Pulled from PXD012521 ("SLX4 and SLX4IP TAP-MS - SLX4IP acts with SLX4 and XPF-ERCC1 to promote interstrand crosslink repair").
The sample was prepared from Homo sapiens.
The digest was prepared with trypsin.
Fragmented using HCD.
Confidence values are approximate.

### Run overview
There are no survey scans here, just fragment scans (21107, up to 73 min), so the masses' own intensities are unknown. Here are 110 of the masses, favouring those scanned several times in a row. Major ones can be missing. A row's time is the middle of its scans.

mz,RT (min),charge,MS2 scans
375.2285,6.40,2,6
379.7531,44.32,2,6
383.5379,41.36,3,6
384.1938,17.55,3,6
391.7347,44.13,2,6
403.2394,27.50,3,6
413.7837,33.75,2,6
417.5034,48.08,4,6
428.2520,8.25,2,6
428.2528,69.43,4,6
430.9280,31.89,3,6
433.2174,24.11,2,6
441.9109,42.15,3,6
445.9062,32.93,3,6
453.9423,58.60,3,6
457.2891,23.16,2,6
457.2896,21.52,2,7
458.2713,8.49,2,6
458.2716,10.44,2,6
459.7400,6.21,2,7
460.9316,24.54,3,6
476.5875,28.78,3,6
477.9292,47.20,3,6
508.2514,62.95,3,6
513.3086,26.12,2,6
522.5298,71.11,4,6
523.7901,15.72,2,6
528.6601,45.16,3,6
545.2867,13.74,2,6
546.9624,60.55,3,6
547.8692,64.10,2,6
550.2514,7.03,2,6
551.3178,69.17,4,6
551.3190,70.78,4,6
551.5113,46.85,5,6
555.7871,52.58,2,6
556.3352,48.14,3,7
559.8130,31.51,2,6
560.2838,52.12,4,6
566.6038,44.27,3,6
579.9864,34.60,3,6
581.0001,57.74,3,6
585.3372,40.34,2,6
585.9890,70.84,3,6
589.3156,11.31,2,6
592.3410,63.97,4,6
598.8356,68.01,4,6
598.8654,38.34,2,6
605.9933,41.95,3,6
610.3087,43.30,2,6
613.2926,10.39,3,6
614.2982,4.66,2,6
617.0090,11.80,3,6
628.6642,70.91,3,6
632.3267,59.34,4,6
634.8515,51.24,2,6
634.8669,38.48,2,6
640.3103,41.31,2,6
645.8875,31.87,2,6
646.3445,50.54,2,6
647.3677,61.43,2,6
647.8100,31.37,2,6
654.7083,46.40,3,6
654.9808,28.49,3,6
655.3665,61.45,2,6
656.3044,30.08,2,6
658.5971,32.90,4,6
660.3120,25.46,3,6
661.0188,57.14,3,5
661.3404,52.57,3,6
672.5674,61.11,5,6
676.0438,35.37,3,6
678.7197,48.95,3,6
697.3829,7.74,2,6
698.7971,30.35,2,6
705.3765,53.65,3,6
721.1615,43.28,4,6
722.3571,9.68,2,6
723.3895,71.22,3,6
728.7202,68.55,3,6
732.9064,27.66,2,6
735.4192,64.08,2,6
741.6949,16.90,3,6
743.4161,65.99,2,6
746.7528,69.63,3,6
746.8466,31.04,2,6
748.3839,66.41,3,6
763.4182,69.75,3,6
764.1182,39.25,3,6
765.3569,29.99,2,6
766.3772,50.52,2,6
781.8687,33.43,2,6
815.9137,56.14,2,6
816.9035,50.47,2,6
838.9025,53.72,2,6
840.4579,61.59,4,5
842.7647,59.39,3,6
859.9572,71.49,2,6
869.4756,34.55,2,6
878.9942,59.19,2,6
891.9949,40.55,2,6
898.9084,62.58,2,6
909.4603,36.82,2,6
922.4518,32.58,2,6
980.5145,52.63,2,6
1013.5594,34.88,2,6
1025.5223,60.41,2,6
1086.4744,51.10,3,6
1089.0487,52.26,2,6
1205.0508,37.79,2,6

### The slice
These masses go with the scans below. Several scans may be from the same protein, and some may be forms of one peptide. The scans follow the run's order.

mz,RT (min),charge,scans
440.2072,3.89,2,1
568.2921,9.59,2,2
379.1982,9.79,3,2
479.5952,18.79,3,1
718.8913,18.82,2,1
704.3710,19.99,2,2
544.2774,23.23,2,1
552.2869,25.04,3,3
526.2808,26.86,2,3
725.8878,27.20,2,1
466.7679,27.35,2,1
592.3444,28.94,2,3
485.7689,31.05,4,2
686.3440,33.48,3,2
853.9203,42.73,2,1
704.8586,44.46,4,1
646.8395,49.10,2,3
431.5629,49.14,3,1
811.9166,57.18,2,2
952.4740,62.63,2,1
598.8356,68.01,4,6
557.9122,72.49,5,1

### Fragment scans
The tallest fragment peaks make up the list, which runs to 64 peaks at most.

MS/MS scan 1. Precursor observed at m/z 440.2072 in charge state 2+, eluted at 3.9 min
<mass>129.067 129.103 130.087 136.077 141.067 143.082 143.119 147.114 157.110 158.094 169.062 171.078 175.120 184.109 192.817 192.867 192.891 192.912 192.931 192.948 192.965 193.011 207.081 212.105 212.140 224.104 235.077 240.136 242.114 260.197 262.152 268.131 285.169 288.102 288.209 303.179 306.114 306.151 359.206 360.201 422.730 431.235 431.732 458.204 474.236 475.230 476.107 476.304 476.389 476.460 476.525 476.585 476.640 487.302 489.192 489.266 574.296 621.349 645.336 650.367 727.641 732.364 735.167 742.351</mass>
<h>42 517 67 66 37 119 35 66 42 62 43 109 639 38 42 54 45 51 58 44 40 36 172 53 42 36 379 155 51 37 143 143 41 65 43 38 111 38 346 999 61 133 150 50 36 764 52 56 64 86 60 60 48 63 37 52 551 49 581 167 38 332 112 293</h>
Top candidate: M(ox)SAVDGQR
Reliability: very strong
Protein: DNA mismatch repair protein Msh2 (MSH2, P43246)
Interpreted peaks: 360.201: y3, 475.230: y4, 175.120: y1, 645.336: y6, 574.296: y5, 235.077: b2, 732.364: y7, 207.081: a2, 306.114: b3, 171.078: b2-CH4SO, 288.102: b3-H2O, 158.094: y1-NH3, 242.114: b3-CH4SO, 458.204: y4-NH3, 157.110: y1-H2O, 285.169: y2-H2O, 303.179: y2

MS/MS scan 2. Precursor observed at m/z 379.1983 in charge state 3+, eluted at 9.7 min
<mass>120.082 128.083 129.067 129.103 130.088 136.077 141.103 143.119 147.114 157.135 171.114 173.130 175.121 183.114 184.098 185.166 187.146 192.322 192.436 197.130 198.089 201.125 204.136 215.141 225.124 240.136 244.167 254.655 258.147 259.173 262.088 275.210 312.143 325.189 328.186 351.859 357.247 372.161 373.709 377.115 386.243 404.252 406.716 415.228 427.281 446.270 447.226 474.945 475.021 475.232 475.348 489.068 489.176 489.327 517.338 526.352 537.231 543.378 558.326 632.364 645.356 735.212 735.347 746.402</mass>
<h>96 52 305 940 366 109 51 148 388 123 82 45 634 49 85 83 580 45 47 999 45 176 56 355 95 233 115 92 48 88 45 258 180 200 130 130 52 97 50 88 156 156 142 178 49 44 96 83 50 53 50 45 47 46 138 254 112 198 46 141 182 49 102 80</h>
Top candidate: EIM(ox)NDLEKK
Reliability: very strong
Protein: DNA mismatch repair protein Msh2 (MSH2, P43246)
Interpreted peaks: 129.103: y1-H2O, 147.114: y1, 130.088: y1-NH3, 215.141: a2, 275.210: y2, 415.228: y7-CH4SO^2, 404.252: y3, 386.243: y3-H2O, 632.364: y5, 517.338: y4, 372.161: b3-H2O, 447.226: y7^2, 225.124: b2-H2O, 259.173: y4^2, 377.115: internal M(ox)ND, 746.402: y6, 373.709: y6^2

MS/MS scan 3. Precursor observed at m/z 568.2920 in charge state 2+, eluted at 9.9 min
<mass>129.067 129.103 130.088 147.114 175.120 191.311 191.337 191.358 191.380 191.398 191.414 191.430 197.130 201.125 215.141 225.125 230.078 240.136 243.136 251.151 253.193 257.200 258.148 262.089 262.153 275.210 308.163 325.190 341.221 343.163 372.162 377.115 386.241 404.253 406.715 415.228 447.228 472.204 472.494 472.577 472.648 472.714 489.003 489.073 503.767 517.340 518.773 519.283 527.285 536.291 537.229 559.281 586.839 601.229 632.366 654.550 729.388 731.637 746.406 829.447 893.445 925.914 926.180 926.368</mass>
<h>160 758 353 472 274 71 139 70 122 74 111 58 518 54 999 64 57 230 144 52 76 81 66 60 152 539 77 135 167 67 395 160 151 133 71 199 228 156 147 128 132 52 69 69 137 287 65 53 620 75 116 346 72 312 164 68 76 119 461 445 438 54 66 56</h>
Same neutral mass as scan 2, at another charge and at about the same time. Shared peaks include scan 2's y1, y2, y3, y4, y5, y6 and y7^2.
Top candidate: EIM(ox)NDLEKK
Reliability: very strong
Protein: DNA mismatch repair protein Msh2 (MSH2, P43246)
Interpreted peaks: 215.141: a2, 129.103: y1-H2O, 275.210: y2, 147.114: y1, 746.406: y6, 829.447: y7-CH4SO, 893.445: y7, 372.162: b3-H2O, 130.088: y1-NH3, 559.281: prec-H2O^2, 601.229: b5-H2O, 517.340: y4, 240.136: internal EK-H2O, 447.228: y7^2, 415.228: y7-CH4SO^2, 632.366: y5, 377.115: internal M(ox)ND, 472.204: internal NDLE, 386.241: y3-H2O, 243.136: b2, 503.767: y8^2, 404.253: y3, 257.200: y2-H2O, 729.388: y6-NH3, 536.291: prec-CH4SO^2, 343.163: internal NDL, 258.148: internal EK, 225.125: b2-H2O, 262.089: internal M(ox)N, 230.078: internal ND

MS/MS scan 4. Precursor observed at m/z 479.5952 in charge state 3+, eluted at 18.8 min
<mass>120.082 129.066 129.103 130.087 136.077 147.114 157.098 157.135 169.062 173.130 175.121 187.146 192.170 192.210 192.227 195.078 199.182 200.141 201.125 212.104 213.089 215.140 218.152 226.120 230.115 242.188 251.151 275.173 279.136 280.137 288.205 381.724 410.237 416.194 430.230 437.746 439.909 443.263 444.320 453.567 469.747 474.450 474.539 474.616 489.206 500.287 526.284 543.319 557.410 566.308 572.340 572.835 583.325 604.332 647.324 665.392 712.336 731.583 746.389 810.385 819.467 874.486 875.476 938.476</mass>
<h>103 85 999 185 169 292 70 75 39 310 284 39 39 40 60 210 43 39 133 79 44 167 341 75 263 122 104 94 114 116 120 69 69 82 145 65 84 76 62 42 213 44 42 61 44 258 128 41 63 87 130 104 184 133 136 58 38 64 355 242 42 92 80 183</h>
Top candidate: TQGVIKYM(ox)GPAGAK
Reliability: very strong
Protein: DNA mismatch repair protein Msh2 (MSH2, P43246)
Interpreted peaks: 129.103: y1-H2O, 746.389: y8-CH4SO, 218.152: y2, 147.114: y1, 230.115: b2, 500.287: y6, 810.385: y8, 469.747: y9^2, 130.087: y1-NH3, 583.325: y7-CH4SO, 938.476: y9, 136.077: immonium Y, 647.324: y7, 201.125: y2-NH3, 604.332: y12^2, 526.284: y10^2, 275.173: y3, 874.486: y9-CH4SO, 212.104: b2-H2O, 443.263: y5, 226.120: internal GPA, 437.746: y9-CH4SO^2, 213.089: b2-NH3, 200.141: y2-H2O

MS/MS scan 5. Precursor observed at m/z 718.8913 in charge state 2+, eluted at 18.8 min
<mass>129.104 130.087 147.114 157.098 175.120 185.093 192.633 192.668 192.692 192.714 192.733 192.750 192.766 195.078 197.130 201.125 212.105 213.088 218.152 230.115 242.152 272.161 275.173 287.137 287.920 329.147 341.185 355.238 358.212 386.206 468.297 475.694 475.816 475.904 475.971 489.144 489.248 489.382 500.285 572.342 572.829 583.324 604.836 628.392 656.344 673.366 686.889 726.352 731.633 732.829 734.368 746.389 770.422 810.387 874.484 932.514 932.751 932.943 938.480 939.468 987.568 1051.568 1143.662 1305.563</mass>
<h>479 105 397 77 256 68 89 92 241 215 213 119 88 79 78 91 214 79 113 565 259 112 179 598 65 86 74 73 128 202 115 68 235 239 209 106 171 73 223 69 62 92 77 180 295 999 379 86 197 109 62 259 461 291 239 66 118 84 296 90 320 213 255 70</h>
Same neutral mass as scan 4, in a different charge state and at about the same time. Shared peaks include that scan's b2, y1, y2, y3, y6, y8 and y9.
Top candidate: TQGVIKYM(ox)GPAGAK
Reliability: very strong
Protein: DNA mismatch repair protein Msh2 (MSH2, P43246)
Interpreted peaks: 287.137: b3, 230.115: b2, 129.104: y1-H2O, 147.114: y1, 686.889: prec-CH4SO^2, 987.568: y10-CH4SO, 938.480: y9, 810.387: y8, 746.389: y8-CH4SO, 1143.662: y12-CH4SO, 874.484: y9-CH4SO, 500.285: y6, 212.105: b2-H2O, 1051.568: y10, 386.206: b4, 275.173: y3, 489.248: b9-NH3^2, 358.212: a4, 218.152: y2, 130.087: y1-NH3, 583.324: y7-CH4SO, 201.125: y2-NH3, 213.088: b2-NH3

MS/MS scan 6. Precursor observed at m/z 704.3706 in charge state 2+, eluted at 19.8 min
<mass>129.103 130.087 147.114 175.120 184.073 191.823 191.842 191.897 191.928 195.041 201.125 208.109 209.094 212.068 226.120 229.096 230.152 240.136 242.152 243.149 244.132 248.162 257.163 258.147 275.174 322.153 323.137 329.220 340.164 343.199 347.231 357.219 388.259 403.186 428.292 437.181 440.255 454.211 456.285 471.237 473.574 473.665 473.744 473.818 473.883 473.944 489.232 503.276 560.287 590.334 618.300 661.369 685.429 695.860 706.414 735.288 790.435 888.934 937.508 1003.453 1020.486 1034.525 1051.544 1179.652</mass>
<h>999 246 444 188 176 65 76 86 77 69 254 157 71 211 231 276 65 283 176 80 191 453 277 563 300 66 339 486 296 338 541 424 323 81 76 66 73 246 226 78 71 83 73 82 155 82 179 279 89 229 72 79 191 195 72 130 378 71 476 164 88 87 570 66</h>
Top candidate: NNKNFSTVDIQK
Reliability: very strong
Protein: DNA mismatch repair protein Msh2 (MSH2, P43246)
Interpreted peaks: 129.103: y1-H2O, 1051.544: y9, 258.147: y2-NH3, 937.508: y8, 147.114: y1, 790.435: y7, 343.199: y6-H2O^2, 388.259: y3, 275.174: y2, 340.164: b3-NH3, 503.276: y4, 257.163: y2-H2O, 229.096: b2, 201.125: internal TV, 130.087: y1-NH3, 454.211: b4-NH3, 590.334: y10^2, 212.068: b2-NH3, 695.860: prec-NH3^2, 242.152: internal IQ, 1003.453: b9-NH3, 1020.486: b9, 1034.525: y9-NH3, 403.186: internal STVD, 243.149: internal NK, 471.237: b4, 618.300: b5, 1179.652: y10

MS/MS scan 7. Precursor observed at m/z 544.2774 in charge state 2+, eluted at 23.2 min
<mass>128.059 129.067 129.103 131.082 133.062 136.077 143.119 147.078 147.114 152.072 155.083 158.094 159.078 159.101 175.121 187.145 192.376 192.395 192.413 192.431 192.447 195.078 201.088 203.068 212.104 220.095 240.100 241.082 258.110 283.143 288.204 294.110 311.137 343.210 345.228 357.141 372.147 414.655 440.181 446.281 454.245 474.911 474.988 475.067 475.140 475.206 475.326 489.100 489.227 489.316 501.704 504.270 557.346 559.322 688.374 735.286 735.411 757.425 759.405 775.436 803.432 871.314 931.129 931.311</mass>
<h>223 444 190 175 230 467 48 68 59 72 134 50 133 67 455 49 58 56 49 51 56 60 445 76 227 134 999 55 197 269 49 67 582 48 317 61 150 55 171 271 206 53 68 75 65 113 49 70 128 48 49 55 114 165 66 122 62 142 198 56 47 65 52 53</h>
Top candidate: no peptide assigned

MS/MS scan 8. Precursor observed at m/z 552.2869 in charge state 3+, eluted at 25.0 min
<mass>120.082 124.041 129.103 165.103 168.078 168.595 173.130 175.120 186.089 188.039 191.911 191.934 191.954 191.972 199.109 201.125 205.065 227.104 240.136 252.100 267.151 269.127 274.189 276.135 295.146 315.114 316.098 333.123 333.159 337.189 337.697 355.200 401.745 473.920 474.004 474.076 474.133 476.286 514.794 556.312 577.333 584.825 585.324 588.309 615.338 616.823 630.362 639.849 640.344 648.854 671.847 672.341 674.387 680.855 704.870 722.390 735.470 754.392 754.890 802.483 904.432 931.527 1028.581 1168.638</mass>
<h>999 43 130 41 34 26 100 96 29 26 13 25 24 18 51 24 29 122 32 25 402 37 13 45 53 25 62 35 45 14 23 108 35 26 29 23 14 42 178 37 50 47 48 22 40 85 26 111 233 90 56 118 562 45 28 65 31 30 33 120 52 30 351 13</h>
Top candidate: FFQGM(ox)PEKPTTTVR
Reliability: very strong
Protein: DNA mismatch repair protein Msh2 (MSH2, P43246)
Interpreted peaks: 120.082: immonium F, 674.387: y6, 267.151: a2, 1028.581: y9, 514.794: y9^2, 227.104: internal PE, 802.483: y7, 672.341: y12-NH3^2, 355.200: internal PEK, 173.130: internal TV-CO, 175.120: y1, 648.854: y12-CH4SO^2, 616.823: y11^2, 722.390: y13-CH4SO^2, 671.847: y12-H2O^2, 295.146: b2, 199.109: internal PT, 577.333: y5, 585.324: y11-CH4SO^2 M+1, 584.825: y11-CH4SO^2, 333.159: internal FQG, 680.855: y12^2, 276.135: internal FQ, 476.286: y4, 556.312: y10-CH4SO^2, 401.745: y7^2, 333.123: internal QGM(ox), 754.890: y13^2 M+1, 931.527: y8, 754.392: y13^2, 205.065: internal GM(ox), 186.089: internal QG, 201.125: internal TV, 337.697: y6^2, 588.309: y10^2, 337.189: internal PEK-H2O, 274.189: y2, 1168.638: y11-CH4SO

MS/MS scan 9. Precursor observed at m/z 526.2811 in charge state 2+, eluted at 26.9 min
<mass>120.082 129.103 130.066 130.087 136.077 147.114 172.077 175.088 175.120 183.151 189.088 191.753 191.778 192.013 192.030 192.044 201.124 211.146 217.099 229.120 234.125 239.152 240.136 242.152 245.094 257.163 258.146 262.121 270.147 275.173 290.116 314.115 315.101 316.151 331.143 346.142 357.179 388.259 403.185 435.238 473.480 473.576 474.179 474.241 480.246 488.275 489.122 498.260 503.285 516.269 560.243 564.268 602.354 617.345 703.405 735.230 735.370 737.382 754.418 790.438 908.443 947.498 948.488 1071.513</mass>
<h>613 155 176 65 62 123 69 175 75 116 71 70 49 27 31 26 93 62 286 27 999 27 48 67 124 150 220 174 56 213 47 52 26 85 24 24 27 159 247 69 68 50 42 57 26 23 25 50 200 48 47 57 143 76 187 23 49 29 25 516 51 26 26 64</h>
Relative to scan 6, the neutral mass is about 356.18 Da lighter. Shared peaks include that scan's y1, y2, y3, y4 and y7. Moved by the same mass: that scan's b5 to 262.121 (b2 here).
Top candidate: NFSTVDIQK
Reliability: very strong
Protein: DNA mismatch repair protein Msh2 (MSH2, P43246)
Interpreted peaks: 234.125: a2, 120.082: immonium F, 790.438: y7, 403.185: internal STVD, 258.146: y2-NH3, 275.173: y2, 503.285: y4, 703.405: y6, 262.121: b2, 388.259: y3, 129.103: y1-H2O, 257.163: y2-H2O, 602.354: y5, 245.094: b2-NH3, 147.114: y1, 201.124: internal TV, 316.151: internal TVD, 189.088: internal ST, 242.152: internal IQ, 130.087: y1-NH3, 357.179: internal DIQ, 229.120: internal DI, 331.143: b3-H2O

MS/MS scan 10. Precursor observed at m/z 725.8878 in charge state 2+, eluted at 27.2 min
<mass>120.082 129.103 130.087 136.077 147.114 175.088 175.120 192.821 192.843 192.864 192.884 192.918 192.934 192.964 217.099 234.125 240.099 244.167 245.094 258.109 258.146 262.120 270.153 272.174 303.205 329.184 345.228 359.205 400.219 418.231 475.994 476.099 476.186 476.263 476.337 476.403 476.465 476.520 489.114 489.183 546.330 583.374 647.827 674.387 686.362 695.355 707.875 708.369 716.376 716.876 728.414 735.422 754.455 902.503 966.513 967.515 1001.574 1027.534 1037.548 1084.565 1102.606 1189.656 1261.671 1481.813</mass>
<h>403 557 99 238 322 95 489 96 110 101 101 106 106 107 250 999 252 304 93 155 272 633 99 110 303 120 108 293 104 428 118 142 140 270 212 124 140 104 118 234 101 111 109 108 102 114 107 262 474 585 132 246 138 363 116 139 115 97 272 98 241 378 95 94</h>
Relative to scan 9, this peptide measures about 399.21 Da heavier. Recurring here: scan 9's b2 and y1. Shifted by that mass: scan 9's y2 to 674.387 (y6 here), y4 to 902.503 (y8 here), y5 to 1001.574 (y9 here), y6 to 1102.606 (y10 here), y7 to 1189.656 (y11 here).
Top candidate: NFSTVDIQKN(deam)GVK
Reliability: very strong
Protein: DNA mismatch repair protein Msh2 (MSH2, P43246)
Interpreted peaks: 234.125: a2, 262.120: b2, 716.876: prec-H2O^2, 129.103: y1-H2O, 418.231: y4, 120.082: immonium F, 1189.656: y11, 902.503: y8, 147.114: y1, 303.205: y3, 1102.606: y10, 329.184: y6-NH3^2, 1001.574: y9, 674.387: y6, 400.219: y4-H2O, 546.330: y5, 130.087: y1-NH3, 245.094: b2-NH3

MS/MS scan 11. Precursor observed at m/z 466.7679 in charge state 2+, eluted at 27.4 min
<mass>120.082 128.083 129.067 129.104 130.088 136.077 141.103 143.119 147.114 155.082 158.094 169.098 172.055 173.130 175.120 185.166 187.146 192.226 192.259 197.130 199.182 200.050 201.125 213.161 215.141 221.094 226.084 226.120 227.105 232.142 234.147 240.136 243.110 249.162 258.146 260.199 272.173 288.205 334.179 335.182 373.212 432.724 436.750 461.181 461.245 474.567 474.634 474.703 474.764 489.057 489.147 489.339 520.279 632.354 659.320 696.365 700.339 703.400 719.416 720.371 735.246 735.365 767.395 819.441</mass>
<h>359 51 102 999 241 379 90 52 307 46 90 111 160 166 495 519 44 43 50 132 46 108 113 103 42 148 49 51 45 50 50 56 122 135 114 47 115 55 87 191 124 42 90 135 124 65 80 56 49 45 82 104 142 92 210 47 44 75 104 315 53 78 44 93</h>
Top candidate: LVNQW(diox)IK
Reliability: strong
Protein: DNA mismatch repair protein Msh2 (MSH2, P43246)
Interpreted peaks: 129.104: y1-H2O, 185.166: a2, 720.371: y5, 147.114: y1, 130.088: y1-NH3, 461.181: internal NQW(diox), 461.245: y3-NH3, 213.161: b2, 819.441: y6, 260.199: y2

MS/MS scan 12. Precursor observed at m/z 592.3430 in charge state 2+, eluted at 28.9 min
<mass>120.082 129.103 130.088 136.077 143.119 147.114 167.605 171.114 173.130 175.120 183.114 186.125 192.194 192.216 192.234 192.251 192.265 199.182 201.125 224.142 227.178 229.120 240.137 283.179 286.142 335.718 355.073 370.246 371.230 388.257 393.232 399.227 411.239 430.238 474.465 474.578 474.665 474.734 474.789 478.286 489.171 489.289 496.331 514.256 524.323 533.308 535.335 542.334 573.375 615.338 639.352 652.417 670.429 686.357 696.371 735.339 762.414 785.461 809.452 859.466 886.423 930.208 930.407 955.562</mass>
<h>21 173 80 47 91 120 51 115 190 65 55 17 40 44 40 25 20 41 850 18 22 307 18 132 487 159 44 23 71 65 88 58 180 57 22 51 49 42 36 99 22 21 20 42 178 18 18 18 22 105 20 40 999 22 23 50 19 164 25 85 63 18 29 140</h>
Top candidate: DLGLDPGKQIK
Reliability: very strong
Protein: DNA mismatch repair protein Msh2 (MSH2, P43246)
Interpreted peaks: 670.429: y6, 201.125: a2, 286.142: b3, 229.120: b2, 411.239: internal PGKQ, 524.323: internal PGKQI, 129.103: y1-H2O, 785.461: y7, 335.718: y6^2, 955.562: y9, 283.179: internal PGK, 147.114: y1, 171.114: internal LG, 478.286: y9^2, 143.119: internal LG-CO, 393.232: y7^2, 130.088: y1-NH3, 371.230: y3-NH3, 388.257: y3, 399.227: b4, 514.256: b5, 370.246: y3-H2O, 573.375: y5, 186.125: internal GK

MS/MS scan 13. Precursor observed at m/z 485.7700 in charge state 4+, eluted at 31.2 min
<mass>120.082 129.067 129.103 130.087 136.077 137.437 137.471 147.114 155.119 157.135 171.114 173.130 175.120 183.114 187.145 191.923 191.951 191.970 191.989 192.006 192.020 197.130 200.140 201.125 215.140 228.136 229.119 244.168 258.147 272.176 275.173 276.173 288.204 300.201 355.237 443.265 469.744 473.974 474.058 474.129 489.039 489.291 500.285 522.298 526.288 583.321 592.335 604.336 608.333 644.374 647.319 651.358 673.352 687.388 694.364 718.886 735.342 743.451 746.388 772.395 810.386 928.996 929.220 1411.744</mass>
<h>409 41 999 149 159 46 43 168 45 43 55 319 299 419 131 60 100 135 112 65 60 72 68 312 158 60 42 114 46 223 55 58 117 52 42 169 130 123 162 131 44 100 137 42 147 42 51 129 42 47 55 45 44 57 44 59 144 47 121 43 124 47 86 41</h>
Relative to scan 5, this peptide measures about 503.28 Da heavier. The peaks in common include scan 5's y1, y3, y6 and y8.
Top candidate: EVFKTQGVIKYM(ox)GPAGAK
Reliability: very strong
Protein: DNA mismatch repair protein Msh2 (MSH2, P43246)
Interpreted peaks: 129.103: y1-H2O, 120.082: immonium F, 201.125: a2, 443.265: y5, 147.114: y1, 136.077: immonium Y, 130.087: y1-NH3, 526.288: y10^2, 500.285: y6, 469.744: y9^2, 604.336: y12^2, 810.386: y8, 746.388: y8-CH4SO, 200.140: y2-H2O, 718.886: y14^2, 275.173: y3, 647.319: y7, 258.147: y3-NH3, 583.321: y7-CH4SO, 229.119: b2

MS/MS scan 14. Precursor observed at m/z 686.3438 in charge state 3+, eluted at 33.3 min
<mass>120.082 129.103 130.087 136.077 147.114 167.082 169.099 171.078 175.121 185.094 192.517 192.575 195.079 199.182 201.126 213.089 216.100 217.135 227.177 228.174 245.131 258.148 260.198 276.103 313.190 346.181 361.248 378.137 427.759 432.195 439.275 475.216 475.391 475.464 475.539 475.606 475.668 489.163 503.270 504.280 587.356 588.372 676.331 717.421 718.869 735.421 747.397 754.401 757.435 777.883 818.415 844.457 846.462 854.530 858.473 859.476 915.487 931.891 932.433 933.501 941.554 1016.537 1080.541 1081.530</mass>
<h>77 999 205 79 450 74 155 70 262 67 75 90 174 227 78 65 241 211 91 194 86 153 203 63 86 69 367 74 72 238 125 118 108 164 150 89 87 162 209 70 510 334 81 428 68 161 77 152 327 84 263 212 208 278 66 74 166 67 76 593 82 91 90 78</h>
Top candidate: VKQM(ox)PFTEM(ox)SEENITIK
Reliability: very strong
Protein: DNA mismatch repair protein Msh2 (MSH2, P43246)
Interpreted peaks: 129.103: y1-H2O, 933.501: y8, 147.114: y1, 717.421: y6, 361.248: y3, 588.372: y5, 503.270: b4, 846.462: y7, 130.087: y1-NH3, 260.198: y2, 228.174: b2, 915.487: y8-H2O, 1016.537: y9-CH4SO, 1080.541: y9, 777.883: y13^2, 120.082: immonium F, 747.397: b6, 378.137: internal TEM(ox), 346.181: internal PFT

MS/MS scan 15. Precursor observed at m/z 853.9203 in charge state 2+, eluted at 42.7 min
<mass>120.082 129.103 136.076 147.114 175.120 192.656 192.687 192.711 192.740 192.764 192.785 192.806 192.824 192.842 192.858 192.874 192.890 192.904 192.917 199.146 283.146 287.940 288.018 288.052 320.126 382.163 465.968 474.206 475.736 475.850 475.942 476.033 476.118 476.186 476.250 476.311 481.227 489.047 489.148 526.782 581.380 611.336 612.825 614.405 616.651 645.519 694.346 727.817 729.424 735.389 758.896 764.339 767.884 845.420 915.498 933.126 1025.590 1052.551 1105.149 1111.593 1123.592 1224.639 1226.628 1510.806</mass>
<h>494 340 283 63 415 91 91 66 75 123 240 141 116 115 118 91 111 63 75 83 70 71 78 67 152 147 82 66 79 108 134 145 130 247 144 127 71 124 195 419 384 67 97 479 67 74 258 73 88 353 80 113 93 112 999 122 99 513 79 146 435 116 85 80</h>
Top candidate: GDFYTAHGEDALLAAR
Reliability: very strong
Protein: DNA mismatch repair protein Msh2 (MSH2, P43246)
Interpreted peaks: 915.498: y9, 1052.551: y10, 120.082: immonium F, 614.405: y6, 1123.592: y11, 526.782: y10^2, 175.120: y1, 136.076: immonium Y, 694.346: y13^2, 320.126: b3, 1224.639: y12, 612.825: y12^2, 767.884: y14^2, 729.424: y7, 758.896: y14-H2O^2

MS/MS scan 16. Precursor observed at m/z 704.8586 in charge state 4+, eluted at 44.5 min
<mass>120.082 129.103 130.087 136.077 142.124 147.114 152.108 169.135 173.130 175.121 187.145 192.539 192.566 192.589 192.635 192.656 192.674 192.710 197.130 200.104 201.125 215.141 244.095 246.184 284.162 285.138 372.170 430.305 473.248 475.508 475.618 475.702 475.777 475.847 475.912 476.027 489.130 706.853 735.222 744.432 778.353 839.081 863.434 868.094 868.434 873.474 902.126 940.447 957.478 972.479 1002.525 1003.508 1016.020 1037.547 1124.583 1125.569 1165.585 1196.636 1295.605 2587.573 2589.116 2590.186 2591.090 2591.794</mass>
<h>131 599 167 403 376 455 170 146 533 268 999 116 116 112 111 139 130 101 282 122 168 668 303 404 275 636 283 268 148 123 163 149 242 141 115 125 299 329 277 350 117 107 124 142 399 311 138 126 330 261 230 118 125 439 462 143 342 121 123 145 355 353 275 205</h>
Top candidate: LTSLNEEYTKNKTEYEEAQDAIVK
Reliability: strong
Protein: DNA mismatch repair protein Msh2 (MSH2, P43246)
Interpreted peaks: 187.145: a2, 215.141: b2, 129.103: y1-H2O, 147.114: y1, 246.184: y2, 136.077: immonium Y, 868.434: y22^3 M+1, 744.432: y7, 1165.585: y10, 873.474: y8, 197.130: b2-H2O, 284.162: b3-H2O, 430.305: y4, 972.479: b16^2, 1002.525: y9, 130.087: y1-NH3, 868.094: y22^3, 839.081: y21^3

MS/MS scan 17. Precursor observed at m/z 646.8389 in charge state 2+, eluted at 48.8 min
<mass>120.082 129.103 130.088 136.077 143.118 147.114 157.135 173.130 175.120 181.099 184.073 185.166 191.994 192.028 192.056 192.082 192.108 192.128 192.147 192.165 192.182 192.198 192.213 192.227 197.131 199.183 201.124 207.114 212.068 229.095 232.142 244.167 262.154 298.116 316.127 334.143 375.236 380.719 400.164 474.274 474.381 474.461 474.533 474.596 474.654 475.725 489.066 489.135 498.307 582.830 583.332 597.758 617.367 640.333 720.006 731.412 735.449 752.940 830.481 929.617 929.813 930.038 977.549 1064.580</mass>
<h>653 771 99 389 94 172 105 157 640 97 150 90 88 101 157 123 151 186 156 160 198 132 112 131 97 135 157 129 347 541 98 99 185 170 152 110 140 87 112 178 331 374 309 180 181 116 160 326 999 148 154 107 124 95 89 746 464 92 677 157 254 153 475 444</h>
Top candidate: NNSFVNEIISR
Reliability: very strong
Protein: DNA mismatch repair protein Msh2 (MSH2, P43246)
Interpreted peaks: 731.412: y6, 830.481: y7, 120.082: immonium F, 175.120: y1, 229.095: b2, 977.549: y8, 1064.580: y9, 212.068: b2-NH3, 262.154: y2, 298.116: b3-H2O, 316.127: b3, 375.236: y3, 617.367: y5

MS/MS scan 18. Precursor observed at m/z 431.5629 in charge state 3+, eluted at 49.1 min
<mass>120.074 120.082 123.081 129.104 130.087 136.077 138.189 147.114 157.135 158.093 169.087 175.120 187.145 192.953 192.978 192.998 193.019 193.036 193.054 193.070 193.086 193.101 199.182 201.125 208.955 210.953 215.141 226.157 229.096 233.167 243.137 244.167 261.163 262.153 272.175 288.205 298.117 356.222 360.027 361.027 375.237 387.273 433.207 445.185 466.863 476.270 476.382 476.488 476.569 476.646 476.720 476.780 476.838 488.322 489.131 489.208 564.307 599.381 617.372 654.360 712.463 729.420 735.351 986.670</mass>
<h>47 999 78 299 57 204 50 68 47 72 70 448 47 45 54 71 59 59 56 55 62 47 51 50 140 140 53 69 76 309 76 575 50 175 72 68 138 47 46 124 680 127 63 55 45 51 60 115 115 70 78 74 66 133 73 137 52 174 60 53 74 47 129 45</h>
Same neutral mass as scan 17, in a different charge state and at about the same time. The peaks in common include that scan's b2, y1, y2, y3 and y5.
Top candidate: NNSFVNEIISR
Reliability: very strong
Protein: DNA mismatch repair protein Msh2 (MSH2, P43246)
Interpreted peaks: 120.082: immonium F, 375.237: y3, 175.120: y1, 262.153: y2, 298.117: b3-H2O, 488.322: y4, 229.096: b2, 158.093: y1-NH3, 617.372: y5, 445.185: b4-H2O, 356.222: internal EII

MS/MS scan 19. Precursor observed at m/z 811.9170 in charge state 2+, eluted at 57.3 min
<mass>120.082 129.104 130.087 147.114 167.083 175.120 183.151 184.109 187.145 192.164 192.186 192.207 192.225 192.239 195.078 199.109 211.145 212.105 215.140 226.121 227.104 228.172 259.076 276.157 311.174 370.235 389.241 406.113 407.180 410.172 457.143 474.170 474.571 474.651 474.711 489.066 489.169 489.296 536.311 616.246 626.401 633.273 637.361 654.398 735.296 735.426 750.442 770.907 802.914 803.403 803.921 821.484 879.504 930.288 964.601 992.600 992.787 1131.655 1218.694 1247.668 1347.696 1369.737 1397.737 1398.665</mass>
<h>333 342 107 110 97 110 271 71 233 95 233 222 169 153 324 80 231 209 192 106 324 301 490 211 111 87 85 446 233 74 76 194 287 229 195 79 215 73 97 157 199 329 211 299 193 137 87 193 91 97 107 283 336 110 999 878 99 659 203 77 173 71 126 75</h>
Top candidate: QM(ox)TDPNVALTFLEK
Reliability: very strong
Protein: 26S proteasome non-ATPase regulatory subunit 13 (PSMD13, Q9UNM6)
Interpreted peaks: 1131.655: y10, 259.076: b2-NH3, 129.104: y1-H2O, 120.082: immonium F, 821.484: y7, 637.361: y5, 276.157: y2, 212.105: b2-CH4SO, 474.170: b4-H2O, 311.174: internal PNV, 147.114: y1, 130.087: y1-NH3, 803.403: prec-NH3^2, 536.311: y4, 802.914: prec-H2O^2, 750.442: y6, 389.241: y3

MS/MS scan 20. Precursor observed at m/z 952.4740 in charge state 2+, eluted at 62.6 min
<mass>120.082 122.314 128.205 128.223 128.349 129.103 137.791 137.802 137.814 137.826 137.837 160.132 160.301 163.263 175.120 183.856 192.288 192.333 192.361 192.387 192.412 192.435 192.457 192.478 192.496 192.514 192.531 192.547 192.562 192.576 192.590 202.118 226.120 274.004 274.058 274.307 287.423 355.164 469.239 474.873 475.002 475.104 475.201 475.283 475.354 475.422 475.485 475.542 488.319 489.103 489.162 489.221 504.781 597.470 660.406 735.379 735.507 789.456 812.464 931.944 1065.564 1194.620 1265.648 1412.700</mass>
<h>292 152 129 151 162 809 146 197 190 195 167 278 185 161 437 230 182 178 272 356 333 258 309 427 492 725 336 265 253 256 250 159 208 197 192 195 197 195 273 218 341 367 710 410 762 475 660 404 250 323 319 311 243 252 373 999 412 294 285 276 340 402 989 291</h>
Top candidate: GVSTFM(ox)AEM(diox)LETASILR
Reliability: strong
Protein: DNA mismatch repair protein Msh2 (MSH2, P43246)
Interpreted peaks: 1265.648: y11, 129.103: a2, 175.120: y1, 1194.620: y10, 660.406: y6, 1065.564: y9, 789.456: y7, 120.082: immonium F, 1412.700: y12, 488.319: y4, 226.120: b3-H2O

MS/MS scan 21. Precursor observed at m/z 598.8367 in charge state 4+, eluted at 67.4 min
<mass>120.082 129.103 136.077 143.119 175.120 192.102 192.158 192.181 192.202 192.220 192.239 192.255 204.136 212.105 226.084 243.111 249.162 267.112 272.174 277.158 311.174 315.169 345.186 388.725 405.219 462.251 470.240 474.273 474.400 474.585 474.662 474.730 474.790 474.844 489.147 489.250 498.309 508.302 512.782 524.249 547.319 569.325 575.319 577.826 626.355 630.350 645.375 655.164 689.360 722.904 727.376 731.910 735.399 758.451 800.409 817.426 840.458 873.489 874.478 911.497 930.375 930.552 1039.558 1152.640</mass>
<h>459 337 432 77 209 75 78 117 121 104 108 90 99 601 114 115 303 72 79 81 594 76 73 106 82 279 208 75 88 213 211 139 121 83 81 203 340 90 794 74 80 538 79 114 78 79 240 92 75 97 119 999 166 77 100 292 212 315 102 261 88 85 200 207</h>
Top candidate: LYQGINQLPNVIQALEKHEGK
Reliability: very strong
Protein: DNA mismatch repair protein Msh2 (MSH2, P43246)
Interpreted peaks: 731.910: y13^2, 311.174: internal PNV, 136.077: immonium Y, 129.103: y1-H2O, 249.162: a2, 817.426: b7, 911.497: y8, 840.458: y7, 470.240: y4, 1152.640: y10, 1039.558: y9, 727.376: y6, 800.409: b7-NH3, 204.136: y2, 722.904: y13-H2O^2, 405.219: b3, 277.158: b2, 575.319: b5, 626.355: y11^2, 315.169: y3-H2O, 689.360: b6, 524.249: internal EKHE

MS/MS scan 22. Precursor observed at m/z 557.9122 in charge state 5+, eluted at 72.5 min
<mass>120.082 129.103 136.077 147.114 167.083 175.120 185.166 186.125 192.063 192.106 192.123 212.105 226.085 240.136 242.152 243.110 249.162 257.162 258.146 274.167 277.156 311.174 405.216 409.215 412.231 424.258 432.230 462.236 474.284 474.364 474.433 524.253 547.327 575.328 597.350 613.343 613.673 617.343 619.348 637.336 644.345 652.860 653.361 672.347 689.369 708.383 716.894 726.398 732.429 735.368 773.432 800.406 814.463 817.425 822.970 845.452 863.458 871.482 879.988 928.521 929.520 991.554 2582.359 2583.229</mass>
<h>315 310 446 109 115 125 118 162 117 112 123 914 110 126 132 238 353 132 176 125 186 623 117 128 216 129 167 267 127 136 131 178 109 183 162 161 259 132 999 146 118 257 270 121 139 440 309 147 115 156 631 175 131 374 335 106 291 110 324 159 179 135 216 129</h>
Compared with scan 21, this peptide measures about 393.21 Da heavier. The peaks in common include that scan's b2, b3, b5, b6 and b7. Shifted by that mass, divided by the ion's charge: that scan's y2 to 597.350 (y5 here), y4 to 863.458 (y7 here), y11^2 to 822.970 (y14^2 here), y13^2 to 928.521 (y16^2 here).
Top candidate: LYQGINQLPNVIQALEKHEGKHQK
Reliability: very strong
Protein: DNA mismatch repair protein Msh2 (MSH2, P43246)
Interpreted peaks: 619.348: y16^3, 212.105: internal PN, 773.432: y13^2, 311.174: internal PNV, 136.077: immonium Y, 708.383: y6-H2O, 817.425: b7, 249.162: a2, 822.970: y14^2, 879.988: y15^2, 129.103: y1-H2O, 716.894: y12^2, 863.458: y7, 653.361: y11^2 M+1, 462.236: b4, 652.860: y11^2, 243.110: internal NQ, 412.231: y3, 277.156: b2, 575.328: b5, 524.253: internal EKHE, 258.146: y2-NH3, 800.406: b7-NH3, 432.230: y7^2, 186.125: internal GK, 597.350: y5, 928.521: y16^2, 726.398: y6, 689.369: b6, 991.554: y8, 617.343: y10^2, 242.152: internal QL, 257.162: y2-H2O, 814.463: y14-NH3^2, 424.258: internal LPNV, 672.347: b6-NH3, 644.345: y11-NH3^2, 405.216: b3, 871.482: y15-NH3^2, 147.114: y1, 547.327: a5, 845.452: y7-H2O

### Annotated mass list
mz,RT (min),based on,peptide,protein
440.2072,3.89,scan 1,M(ox)SAVDGQR,MSH2
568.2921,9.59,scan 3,EIM(ox)NDLEKK,MSH2
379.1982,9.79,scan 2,EIM(ox)NDLEKK,MSH2
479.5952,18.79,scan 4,TQGVIKYM(ox)GPAGAK,MSH2
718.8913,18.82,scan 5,TQGVIKYM(ox)GPAGAK,MSH2
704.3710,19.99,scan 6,NNKNFSTVDIQK,MSH2
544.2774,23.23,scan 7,unknown,-
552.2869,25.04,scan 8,FFQGM(ox)PEKPTTTVR,MSH2
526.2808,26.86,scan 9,NFSTVDIQK,MSH2
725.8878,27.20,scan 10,NFSTVDIQKN(deam)GVK,MSH2
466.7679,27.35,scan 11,LVNQW(diox)IK,MSH2
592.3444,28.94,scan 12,DLGLDPGKQIK,MSH2
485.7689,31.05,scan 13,EVFKTQGVIKYM(ox)GPAGAK,MSH2
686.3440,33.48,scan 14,VKQM(ox)PFTEM(ox)SEENITIK,MSH2
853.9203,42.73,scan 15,GDFYTAHGEDALLAAR,MSH2
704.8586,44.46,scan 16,LTSLNEEYTKNKTEYEEAQDAIVK,MSH2
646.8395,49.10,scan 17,NNSFVNEIISR,MSH2
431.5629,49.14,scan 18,NNSFVNEIISR,MSH2
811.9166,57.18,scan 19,QM(ox)TDPNVALTFLEK,PSMD13
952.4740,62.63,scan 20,GVSTFM(ox)AEM(diox)LETASILR,MSH2
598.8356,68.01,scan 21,LYQGINQLPNVIQALEKHEGK,MSH2
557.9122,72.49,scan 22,LYQGINQLPNVIQALEKHEGKHQK,MSH2

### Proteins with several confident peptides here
- Scans 1, 2, 3, 4, 5, 6, 8, 9, 10, 11, 12, 13, 14, 15, 16, 17, 18, 20, 21 and 22: 17 peptides of DNA mismatch repair protein Msh2 (MSH2, P43246). These scans cover residues 22-35, 40-73, 152-159, 341-347, 407-430, 483-491, 502-512, 535-550, 556-579, 721-737, 891-907 and 919-929 of its 934 residues.